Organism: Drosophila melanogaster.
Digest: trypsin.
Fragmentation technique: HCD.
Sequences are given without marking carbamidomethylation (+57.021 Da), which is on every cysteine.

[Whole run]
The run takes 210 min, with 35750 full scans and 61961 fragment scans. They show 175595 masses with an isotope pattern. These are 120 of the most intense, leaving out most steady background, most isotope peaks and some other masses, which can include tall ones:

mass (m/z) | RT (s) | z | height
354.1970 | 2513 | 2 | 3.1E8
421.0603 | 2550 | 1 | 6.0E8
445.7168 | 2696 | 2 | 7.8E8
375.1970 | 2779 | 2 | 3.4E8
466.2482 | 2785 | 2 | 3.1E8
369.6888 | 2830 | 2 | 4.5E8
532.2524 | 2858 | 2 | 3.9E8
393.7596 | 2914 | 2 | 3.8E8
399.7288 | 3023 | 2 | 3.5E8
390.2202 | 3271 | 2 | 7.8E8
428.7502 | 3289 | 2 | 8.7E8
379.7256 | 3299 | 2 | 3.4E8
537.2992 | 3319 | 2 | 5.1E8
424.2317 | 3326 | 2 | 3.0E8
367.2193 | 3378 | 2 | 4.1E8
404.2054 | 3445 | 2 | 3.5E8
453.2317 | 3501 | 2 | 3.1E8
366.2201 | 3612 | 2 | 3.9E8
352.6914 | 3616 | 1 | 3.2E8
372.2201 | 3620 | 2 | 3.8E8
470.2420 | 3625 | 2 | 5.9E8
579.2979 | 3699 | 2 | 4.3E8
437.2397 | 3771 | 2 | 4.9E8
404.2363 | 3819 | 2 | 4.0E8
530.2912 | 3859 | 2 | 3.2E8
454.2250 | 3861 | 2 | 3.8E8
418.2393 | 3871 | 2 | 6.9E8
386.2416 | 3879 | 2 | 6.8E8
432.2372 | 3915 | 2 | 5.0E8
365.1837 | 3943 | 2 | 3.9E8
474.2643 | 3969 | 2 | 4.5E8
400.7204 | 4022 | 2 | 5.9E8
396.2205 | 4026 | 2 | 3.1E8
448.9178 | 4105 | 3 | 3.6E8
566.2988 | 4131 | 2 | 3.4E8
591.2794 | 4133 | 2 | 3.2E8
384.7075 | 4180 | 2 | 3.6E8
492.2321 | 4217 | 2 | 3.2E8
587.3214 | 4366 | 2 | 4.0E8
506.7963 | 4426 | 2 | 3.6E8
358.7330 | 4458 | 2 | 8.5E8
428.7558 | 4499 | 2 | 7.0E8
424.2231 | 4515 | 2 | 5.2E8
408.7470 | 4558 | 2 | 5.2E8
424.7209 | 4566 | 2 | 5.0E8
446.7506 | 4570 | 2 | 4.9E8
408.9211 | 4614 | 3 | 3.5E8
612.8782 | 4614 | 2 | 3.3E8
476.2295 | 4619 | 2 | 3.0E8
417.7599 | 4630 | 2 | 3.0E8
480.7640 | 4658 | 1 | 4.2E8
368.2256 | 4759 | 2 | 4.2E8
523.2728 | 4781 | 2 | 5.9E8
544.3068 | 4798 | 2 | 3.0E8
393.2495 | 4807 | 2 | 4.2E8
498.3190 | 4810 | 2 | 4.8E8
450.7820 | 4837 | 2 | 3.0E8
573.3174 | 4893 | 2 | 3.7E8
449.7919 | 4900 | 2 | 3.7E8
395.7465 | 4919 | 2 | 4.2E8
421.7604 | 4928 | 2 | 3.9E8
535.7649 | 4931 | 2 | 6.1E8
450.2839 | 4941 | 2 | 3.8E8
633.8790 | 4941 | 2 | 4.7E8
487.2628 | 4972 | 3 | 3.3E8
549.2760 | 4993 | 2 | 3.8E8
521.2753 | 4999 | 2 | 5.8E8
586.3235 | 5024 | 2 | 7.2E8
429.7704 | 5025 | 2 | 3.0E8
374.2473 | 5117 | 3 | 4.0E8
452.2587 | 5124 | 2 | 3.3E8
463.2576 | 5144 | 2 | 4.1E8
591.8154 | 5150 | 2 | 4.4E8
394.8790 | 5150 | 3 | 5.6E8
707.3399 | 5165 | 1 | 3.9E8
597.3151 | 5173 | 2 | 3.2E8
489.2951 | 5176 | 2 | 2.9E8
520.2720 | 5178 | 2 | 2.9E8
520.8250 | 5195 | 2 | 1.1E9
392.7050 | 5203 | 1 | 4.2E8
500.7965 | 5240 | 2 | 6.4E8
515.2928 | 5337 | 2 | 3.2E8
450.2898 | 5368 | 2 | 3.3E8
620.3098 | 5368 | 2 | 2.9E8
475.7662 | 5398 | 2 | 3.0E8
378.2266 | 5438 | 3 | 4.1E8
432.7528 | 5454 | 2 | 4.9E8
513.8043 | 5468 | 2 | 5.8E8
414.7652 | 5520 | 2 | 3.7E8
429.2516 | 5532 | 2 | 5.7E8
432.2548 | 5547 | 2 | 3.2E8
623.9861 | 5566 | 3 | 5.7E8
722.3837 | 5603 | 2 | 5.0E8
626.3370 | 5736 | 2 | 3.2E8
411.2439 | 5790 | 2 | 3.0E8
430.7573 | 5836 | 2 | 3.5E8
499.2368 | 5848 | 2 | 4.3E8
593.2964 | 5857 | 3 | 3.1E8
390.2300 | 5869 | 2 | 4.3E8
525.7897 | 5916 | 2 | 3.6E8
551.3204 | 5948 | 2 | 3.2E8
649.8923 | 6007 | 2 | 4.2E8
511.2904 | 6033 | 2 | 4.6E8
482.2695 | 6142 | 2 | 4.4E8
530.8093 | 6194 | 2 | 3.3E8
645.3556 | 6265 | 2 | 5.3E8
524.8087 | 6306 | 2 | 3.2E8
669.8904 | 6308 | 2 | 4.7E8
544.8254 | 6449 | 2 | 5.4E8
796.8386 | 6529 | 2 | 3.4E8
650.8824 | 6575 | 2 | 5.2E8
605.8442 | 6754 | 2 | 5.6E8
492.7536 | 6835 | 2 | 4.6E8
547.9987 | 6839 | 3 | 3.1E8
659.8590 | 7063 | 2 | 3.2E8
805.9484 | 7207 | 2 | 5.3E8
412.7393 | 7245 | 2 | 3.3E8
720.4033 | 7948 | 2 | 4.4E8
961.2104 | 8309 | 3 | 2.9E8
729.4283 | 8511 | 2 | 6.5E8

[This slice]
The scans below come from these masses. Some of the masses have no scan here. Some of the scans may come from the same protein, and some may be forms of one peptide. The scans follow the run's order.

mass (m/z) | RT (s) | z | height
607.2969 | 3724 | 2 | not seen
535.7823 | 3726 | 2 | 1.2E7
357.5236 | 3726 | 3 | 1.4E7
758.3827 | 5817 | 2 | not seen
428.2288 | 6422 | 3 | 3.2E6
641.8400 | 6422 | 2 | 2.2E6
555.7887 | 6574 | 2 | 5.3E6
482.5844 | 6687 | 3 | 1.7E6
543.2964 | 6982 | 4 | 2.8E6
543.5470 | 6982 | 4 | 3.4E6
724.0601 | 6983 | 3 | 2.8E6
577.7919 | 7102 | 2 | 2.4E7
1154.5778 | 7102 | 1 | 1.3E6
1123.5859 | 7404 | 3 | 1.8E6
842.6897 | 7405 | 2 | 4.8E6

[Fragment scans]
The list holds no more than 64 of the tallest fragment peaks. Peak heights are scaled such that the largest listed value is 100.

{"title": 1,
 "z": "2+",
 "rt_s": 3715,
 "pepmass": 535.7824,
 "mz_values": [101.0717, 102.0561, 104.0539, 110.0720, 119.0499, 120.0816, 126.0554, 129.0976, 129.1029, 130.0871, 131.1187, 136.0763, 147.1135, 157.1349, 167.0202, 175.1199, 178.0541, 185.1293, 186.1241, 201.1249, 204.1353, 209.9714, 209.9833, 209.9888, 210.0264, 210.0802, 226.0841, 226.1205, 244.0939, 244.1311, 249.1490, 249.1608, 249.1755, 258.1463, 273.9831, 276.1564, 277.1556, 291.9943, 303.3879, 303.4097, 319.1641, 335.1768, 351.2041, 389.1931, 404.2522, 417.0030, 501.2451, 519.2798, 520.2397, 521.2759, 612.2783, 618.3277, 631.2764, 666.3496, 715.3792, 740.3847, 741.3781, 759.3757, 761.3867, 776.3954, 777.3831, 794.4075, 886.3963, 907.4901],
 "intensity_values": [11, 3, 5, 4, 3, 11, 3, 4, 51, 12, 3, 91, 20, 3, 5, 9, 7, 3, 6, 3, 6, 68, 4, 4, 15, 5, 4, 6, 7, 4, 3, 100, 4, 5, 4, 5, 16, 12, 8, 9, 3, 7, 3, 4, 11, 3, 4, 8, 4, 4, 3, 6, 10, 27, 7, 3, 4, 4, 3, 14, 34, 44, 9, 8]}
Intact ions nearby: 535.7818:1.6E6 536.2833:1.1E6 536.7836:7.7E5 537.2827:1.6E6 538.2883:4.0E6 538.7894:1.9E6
Peak annotations: 147.1135 y1; 276.1564 y2; 404.2522 y3; 519.2798 y4; 666.3496 y5; 794.4075 y6; 907.4901 y7; 277.1556 b2; 129.1029 y1-H2O; 130.0871 y1-NH3; 258.1463 y2-H2O; 776.3954 y6-H2O; 249.1608 a2; 244.1311 int DK; 520.2397 int FDKE; 101.0717 Q immonium; 102.0561 E immonium; 120.0816 F immonium; 136.0763 Y immonium
Proposed peptide: YIQFDKEK
Posterior probability: 0.99
From: CG16985 protein (BcDNA:RE30174, Q9VZZ6)

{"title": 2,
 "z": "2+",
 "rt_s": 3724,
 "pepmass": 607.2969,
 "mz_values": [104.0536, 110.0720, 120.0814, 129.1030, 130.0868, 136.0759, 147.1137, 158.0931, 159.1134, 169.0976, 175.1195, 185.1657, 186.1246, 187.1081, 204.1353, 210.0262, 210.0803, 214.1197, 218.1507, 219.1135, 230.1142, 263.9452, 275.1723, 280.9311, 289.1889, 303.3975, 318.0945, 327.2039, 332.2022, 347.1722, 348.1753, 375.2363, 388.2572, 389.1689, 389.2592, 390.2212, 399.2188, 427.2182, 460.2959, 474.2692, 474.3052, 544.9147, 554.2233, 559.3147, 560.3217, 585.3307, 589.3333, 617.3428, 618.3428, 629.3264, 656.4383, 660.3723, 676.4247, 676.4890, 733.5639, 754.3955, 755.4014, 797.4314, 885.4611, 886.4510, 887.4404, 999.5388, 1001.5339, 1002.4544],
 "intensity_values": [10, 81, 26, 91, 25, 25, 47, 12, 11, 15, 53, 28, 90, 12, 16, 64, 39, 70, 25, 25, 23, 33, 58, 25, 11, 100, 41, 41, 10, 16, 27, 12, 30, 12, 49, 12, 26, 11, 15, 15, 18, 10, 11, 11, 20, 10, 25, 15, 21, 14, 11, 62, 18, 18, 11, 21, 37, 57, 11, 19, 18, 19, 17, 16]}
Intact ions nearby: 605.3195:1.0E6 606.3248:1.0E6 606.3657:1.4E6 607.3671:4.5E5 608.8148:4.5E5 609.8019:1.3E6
Peak annotations: 175.1195 y1; 375.2363 y3; 474.3052 y4; 589.3333 y5; 660.3723 y6; 797.4314 y7; 399.2188 y7++; 318.0945 b3; 554.2233 b5; 158.0931 y1-NH3; 110.0720 H immonium
Proposed peptide: SDDVHADVLSR
Posterior probability: 0.99
From: Larval cuticle protein 2 (Lcp2, P07187)

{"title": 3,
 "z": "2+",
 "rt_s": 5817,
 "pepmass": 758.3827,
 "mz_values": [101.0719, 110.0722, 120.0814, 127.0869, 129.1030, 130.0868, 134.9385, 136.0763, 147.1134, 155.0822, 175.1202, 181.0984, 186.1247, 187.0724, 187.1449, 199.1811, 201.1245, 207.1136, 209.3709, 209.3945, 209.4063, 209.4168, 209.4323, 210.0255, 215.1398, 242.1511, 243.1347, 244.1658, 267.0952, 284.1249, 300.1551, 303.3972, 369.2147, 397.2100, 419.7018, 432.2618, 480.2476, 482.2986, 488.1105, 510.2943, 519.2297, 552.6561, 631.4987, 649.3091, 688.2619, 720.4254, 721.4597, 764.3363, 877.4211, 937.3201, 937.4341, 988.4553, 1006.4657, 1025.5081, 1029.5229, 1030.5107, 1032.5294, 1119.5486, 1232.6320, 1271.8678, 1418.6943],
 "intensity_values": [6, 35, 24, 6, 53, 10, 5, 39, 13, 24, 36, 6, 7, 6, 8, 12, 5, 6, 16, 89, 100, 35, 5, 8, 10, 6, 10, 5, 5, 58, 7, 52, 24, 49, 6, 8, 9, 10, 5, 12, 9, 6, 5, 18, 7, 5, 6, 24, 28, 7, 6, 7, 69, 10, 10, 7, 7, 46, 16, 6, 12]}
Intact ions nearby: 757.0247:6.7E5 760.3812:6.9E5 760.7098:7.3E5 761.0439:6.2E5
Peak annotations: 175.1202 y1; 649.3091 y5; 764.3363 y6; 877.4211 y7; 1006.4657 y8; 1119.5486 y9; 1232.6320 y10; 1418.6943 y12; 155.0822 b2; 284.1249 b3; 397.2100 b4; 510.2943 b5; 988.4553 y8-H2O; 127.0869 a2; 369.2147 a4; 482.2986 a5; 300.1551 int GEL
Proposed peptide: PGELIEIDCNTVR
Posterior probability: 0.99
From: CG16985 protein (BcDNA:RE30174, Q9VZZ6)

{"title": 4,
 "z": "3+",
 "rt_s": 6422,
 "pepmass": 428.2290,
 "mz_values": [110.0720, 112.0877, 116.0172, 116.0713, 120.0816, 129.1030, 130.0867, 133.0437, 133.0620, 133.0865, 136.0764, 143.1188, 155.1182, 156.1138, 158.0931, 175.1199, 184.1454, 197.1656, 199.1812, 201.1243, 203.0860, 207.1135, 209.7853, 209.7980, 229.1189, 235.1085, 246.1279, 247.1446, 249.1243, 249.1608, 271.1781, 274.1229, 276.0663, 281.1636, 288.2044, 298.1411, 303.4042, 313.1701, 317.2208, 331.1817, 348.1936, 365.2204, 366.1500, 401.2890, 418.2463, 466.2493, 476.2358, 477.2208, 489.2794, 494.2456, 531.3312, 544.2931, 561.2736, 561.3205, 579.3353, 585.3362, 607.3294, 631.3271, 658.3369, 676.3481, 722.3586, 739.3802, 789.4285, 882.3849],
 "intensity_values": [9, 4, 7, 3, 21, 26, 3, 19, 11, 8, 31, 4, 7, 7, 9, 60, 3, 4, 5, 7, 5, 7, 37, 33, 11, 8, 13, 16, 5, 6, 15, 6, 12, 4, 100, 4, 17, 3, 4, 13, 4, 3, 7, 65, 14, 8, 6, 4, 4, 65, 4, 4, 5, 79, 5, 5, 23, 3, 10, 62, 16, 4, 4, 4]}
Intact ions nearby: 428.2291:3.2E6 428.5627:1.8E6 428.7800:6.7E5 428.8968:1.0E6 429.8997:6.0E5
Peak annotations: 175.1199 y1; 288.2044 y2; 401.2890 y3; 561.3205 y4; 281.1636 y4++; 676.3481 y5; 789.4285 y6; 331.1817 b3; 494.2456 b4; 607.3294 b5; 722.3586 b6; 882.3849 b7; 158.0931 y1-NH3; 271.1781 y2-NH3; 544.2931 y4-NH3; 658.3369 y5-H2O; 313.1701 b3-H2O; 476.2358 b4-H2O; 477.2208 b4-NH3; 466.2493 a4; 579.3353 a5; 201.1243 int LD-CO; 203.0860 int MA; 207.1135 int AY-CO; 229.1189 int LD; 235.1085 int AY; 246.1279 int CI-CO; 274.1229 int CI; 276.0663 int DC; 348.1936 int AYL; 366.1500 int MAY; 112.0877 R-NH3 immonium; 133.0437 C(cam) immonium; 136.0764 Y immonium
Proposed peptide: KMAYLDCILR
Posterior probability: 0.99
From: CG16985 protein (BcDNA:RE30174, Q9VZZ6)

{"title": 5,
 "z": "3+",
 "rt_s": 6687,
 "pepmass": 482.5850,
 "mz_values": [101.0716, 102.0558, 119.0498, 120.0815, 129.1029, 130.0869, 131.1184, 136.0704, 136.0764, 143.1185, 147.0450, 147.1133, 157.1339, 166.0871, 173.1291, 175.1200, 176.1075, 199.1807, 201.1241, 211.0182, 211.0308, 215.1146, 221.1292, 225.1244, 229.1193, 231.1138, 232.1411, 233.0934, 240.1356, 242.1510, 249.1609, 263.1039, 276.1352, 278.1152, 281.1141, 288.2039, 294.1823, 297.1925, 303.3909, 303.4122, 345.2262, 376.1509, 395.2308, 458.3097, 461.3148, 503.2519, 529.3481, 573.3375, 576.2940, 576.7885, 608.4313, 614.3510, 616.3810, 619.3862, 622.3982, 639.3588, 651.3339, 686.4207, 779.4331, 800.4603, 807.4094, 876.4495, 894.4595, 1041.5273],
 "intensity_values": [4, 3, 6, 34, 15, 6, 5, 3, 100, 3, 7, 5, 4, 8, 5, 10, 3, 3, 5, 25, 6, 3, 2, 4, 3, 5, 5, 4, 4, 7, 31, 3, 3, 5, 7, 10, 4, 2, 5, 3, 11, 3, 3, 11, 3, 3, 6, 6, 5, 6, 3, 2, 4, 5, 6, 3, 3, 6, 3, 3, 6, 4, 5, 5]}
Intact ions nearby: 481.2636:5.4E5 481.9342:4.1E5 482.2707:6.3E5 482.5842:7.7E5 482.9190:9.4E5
Against scan 1, the neutral mass is about 375.18 Da heavier. Shifted by that mass: that scan's y2 to 651.3339 (y5 here), y3 to 779.4331 (y6 here), y4 to 894.4595 (y7 here), y5 to 1041.5273 (y8 here).
Peak annotations: 166.0871 y1; 281.1141 y2; 651.3339 y5; 779.4331 y6; 894.4595 y7; 1041.5273 y8; 263.1039 y2-H2O; 876.4495 y7-H2O; 576.2940 y9-H2O++; 576.7885 y9-NH3++; 249.1609 a2; 201.1241 int LD-CO; 229.1193 int LD; 242.1510 int IQ; 276.1352 int QF; 101.0716 Q immonium; 102.0558 E immonium; 120.0815 F immonium; 136.0764 Y immonium
Proposed peptide: YIQFDKEKLDF
Posterior probability: 0.99
From: CG16985 protein (BcDNA:RE30174, Q9VZZ6)

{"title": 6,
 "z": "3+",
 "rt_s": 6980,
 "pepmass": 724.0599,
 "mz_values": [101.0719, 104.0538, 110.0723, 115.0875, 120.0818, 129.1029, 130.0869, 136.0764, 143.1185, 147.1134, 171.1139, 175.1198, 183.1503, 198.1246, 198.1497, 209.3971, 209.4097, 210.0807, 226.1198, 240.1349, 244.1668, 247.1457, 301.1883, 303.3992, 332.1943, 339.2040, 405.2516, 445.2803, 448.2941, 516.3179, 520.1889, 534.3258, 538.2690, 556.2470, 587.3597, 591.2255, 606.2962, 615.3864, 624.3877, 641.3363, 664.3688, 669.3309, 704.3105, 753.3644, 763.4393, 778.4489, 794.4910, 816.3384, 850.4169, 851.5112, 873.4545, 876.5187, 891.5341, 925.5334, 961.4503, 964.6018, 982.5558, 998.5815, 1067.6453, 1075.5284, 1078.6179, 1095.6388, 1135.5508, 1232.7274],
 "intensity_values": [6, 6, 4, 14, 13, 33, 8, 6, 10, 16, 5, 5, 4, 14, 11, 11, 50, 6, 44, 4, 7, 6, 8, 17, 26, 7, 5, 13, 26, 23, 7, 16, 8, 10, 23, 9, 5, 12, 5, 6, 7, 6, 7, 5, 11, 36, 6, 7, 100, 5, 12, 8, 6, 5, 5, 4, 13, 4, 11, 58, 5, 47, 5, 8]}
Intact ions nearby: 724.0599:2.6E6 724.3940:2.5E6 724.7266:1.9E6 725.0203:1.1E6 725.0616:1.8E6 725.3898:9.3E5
Peak annotations: 147.1134 y1; 606.2962 y5; 753.3644 y6; 850.4169 y7; 1075.5284 y9; 538.2690 y9++; 624.3877 b6; 794.4910 b8; 925.5334 b9; 982.5558 b10; 1095.6388 b11; 129.1029 y1-H2O; 130.0869 y1-NH3; 961.4503 y8-NH3; 1078.6179 b11-NH3; 1067.6453 a11; 339.2040 int IPQ; 520.1889 int PFCD; 591.2255 int PFCDA; 704.3105 int PFCDAI; 101.0719 Q immonium; 104.0538 M immonium; 120.0818 F immonium
Proposed peptide: KGPNKVGLMGIPQPFCDAIK
Posterior probability: 0.90
From: NADH-ubiquinone oxidoreductase chain 1 (mt:ND1, P18929)

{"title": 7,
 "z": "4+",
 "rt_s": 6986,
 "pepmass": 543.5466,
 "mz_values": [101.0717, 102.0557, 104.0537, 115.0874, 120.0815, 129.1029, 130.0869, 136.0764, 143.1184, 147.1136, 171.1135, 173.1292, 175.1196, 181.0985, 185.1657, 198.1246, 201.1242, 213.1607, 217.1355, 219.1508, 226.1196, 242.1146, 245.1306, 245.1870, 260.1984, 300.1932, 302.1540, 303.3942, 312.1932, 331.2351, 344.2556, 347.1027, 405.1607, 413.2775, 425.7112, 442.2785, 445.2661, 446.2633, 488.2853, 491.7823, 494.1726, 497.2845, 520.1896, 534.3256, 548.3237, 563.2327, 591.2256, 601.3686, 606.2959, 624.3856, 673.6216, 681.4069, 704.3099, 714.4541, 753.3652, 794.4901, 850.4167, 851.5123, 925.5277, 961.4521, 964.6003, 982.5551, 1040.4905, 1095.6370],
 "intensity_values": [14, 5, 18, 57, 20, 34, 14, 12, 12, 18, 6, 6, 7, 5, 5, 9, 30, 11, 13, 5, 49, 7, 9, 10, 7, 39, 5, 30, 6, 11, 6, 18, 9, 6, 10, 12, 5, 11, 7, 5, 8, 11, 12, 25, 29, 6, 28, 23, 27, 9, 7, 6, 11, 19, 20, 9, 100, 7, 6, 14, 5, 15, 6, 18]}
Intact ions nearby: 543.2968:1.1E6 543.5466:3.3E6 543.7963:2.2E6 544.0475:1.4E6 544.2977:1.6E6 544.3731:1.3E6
Peak annotations: 147.1136 y1; 260.1984 y2; 331.2351 y3; 446.2633 y4; 606.2959 y5; 753.3652 y6; 850.4167 y7; 425.7112 y7++; 624.3856 b6; 681.4069 b7; 794.4901 b8; 925.5277 b9; 982.5551 b10; 491.7823 b10++; 1095.6370 b11; 548.3237 b11++; 129.1029 y1-H2O; 130.0869 y1-NH3; 961.4521 y8-NH3; 302.1540 int GLM; 347.1027 int CDA; 405.1607 int PFC; 494.1726 int FCDA; 520.1896 int PFCD; 591.2256 int PFCDA; 704.3099 int PFCDAI; 101.0717 Q immonium; 104.0537 M immonium; 120.0815 F immonium
Proposed peptide: KGPNKVGLMGIPQPFCDAIK via the M+1 peak
Posterior probability: 0.99
From: NADH-ubiquinone oxidoreductase chain 1 (mt:ND1, P18929)

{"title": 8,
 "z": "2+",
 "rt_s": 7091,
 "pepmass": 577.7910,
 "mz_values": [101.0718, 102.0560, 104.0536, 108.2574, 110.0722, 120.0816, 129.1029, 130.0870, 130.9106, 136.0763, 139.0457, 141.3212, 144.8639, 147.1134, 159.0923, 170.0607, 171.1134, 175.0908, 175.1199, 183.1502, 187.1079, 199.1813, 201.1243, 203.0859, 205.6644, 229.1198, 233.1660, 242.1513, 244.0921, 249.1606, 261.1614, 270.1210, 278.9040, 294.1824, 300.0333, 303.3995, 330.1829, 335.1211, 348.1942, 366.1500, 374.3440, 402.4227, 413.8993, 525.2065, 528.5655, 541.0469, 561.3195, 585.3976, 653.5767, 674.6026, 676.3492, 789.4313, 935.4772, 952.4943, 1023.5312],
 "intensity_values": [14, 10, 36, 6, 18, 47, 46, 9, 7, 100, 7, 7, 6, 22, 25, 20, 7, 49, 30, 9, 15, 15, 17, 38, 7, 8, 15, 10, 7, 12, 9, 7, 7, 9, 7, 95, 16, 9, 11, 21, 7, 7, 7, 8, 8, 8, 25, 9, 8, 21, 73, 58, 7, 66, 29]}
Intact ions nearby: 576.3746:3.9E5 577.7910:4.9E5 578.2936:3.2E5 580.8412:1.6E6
Relative to scan 4, this peptide measures about 128.10 Da lighter. Recurring here: that scan's y1, y4, y5 and y6. Shifted by that mass: scan 4's b3 to 203.0859 (b2 here), b4 to 366.1500 (b3 here).
Peak annotations: 175.1199 y1; 561.3195 y4; 676.3492 y5; 789.4313 y6; 952.4943 y7; 1023.5312 y8; 203.0859 b2; 366.1500 b3; 935.4772 y7-NH3; 175.0908 a2; 201.1243 int LD-CO; 229.1198 int LD; 348.1942 int AYL; 104.0536 M immonium; 136.0763 Y immonium
Proposed peptide: MAYLDCILR
Posterior probability: 0.99
From: CG16985 protein (BcDNA:RE30174, Q9VZZ6)

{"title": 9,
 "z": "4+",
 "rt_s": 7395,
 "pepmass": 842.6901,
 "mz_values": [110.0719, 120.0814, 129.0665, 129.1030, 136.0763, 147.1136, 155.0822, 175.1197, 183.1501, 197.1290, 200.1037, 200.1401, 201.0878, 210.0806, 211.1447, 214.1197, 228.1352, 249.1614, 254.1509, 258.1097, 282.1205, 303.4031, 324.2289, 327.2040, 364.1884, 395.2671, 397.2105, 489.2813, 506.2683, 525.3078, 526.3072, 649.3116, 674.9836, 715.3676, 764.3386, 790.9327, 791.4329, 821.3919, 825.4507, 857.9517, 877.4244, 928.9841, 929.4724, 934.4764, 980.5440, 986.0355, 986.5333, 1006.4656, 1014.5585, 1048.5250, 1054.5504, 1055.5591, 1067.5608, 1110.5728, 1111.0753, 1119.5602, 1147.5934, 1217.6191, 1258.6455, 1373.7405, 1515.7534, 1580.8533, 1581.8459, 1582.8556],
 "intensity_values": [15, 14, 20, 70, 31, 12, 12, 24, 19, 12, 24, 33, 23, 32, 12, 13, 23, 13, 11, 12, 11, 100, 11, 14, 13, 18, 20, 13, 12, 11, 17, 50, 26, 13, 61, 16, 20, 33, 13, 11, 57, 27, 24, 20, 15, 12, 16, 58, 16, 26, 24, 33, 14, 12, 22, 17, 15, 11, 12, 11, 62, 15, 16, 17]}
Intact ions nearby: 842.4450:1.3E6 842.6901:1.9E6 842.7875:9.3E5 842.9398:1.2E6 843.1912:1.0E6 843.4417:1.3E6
Peak annotations: 175.1197 y1; 489.2813 y4; 649.3116 y5; 764.3386 y6; 877.4244 y7; 1006.4656 y8; 1119.5602 y9; 1515.7534 y13; 857.9517 y15++; 928.9841 y17++; 1110.5728 y20++; 282.1205 b3; 821.3919 b9; 934.4764 b10; 1048.5250 b11; 1147.5934 b12; 214.1197 int AAA; 254.1509 int PGV; 327.2040 int LNV; 364.1884 int SYI; 397.2105 int PGEL; 110.0719 H immonium; 136.0763 Y immonium; 1111.0753 y20++ M+1
Proposed peptide: GSHPGVTANLNVSYIAAAKPGELIEIDCNTVR via the M+1 peak
Posterior probability: 0.90
From: CG16985 protein (BcDNA:RE30174, Q9VZZ6)

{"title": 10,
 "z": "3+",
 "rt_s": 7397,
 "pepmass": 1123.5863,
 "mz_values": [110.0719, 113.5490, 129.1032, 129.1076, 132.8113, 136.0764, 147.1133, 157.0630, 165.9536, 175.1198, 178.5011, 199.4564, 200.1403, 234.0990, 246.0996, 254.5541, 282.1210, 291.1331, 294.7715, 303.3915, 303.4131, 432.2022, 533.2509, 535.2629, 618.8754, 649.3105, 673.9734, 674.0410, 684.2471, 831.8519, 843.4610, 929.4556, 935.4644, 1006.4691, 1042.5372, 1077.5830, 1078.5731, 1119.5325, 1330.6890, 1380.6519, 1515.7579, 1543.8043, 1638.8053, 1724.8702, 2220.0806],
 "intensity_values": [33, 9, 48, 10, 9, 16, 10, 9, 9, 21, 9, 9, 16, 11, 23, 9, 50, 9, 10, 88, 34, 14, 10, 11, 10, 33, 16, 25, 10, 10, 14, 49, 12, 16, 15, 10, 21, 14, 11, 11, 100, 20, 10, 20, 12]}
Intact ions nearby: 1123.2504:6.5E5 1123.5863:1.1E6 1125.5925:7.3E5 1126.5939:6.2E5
Peak annotations: 175.1198 y1; 649.3105 y5; 1006.4691 y8; 1515.7579 y13; 1543.8043 y29++; 282.1210 b3; 535.2629 b6; 935.4644 b10; 1724.8702 b18; 1380.6519 b14-H2O; 110.0719 H immonium; 136.0764 Y immonium
Proposed peptide: GSHPGVTAN(+0.98)LNVSYIAAAKPGELIEIDCNTVR via the M+1 peak
Posterior probability: 0.70
Other possibilities: GSHPGVTANLNVSYIAAAKPGELIEIDCNTVR via the M+2 peak, probability 0.10
The extra dalton could be deamidation or an isotope peak.
From: CG16985 protein (BcDNA:RE30174, Q9VZZ6)

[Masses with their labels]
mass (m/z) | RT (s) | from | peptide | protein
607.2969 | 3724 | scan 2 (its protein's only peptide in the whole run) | SDDVHADVLSR | Lcp2 (rests on one peptide)
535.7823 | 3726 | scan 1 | YIQFDKEK | CG16985 protein (Q9VZZ6)
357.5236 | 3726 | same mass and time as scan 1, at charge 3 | YIQFDKEK | CG16985 protein (Q9VZZ6)
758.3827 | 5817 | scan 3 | PGELIEIDCNTVR | CG16985 protein (Q9VZZ6)
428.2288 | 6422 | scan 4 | KMAYLDCILR | CG16985 protein (Q9VZZ6)
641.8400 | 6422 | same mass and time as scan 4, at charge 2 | KMAYLDCILR | CG16985 protein (Q9VZZ6)
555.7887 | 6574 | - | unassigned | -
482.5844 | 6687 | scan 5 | YIQFDKEKLDF | CG16985 protein (Q9VZZ6)
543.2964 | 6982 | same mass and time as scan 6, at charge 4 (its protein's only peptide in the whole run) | KGPNKVGLMGIPQPFCDAIK | mt:ND1 (rests on one peptide)
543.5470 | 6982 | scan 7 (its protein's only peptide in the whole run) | KGPNKVGLMGIPQPFCDAIK via the M+1 peak | mt:ND1 (rests on one peptide)
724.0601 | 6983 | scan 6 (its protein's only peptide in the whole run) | KGPNKVGLMGIPQPFCDAIK | mt:ND1 (rests on one peptide)
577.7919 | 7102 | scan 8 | MAYLDCILR | CG16985 protein (Q9VZZ6)
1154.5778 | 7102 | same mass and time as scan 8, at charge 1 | MAYLDCILR | CG16985 protein (Q9VZZ6)
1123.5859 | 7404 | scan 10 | GSHPGVTAN(+0.98)LNVSYIAAAKPGELIEIDCNTVR via the M+1 peak (uncertain) | CG16985 protein (Q9VZZ6)
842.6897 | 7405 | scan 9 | GSHPGVTANLNVSYIAAAKPGELIEIDCNTVR via the M+1 peak | CG16985 protein (Q9VZZ6)

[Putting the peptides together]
- Scans 1, 3, 4, 5, 8, 9 and 10: 6 peptides of CG16985 protein (BcDNA:RE30174, Q9VZZ6). These scans cover residues 79-110, 114-123 and 139-149 of its 149 residues.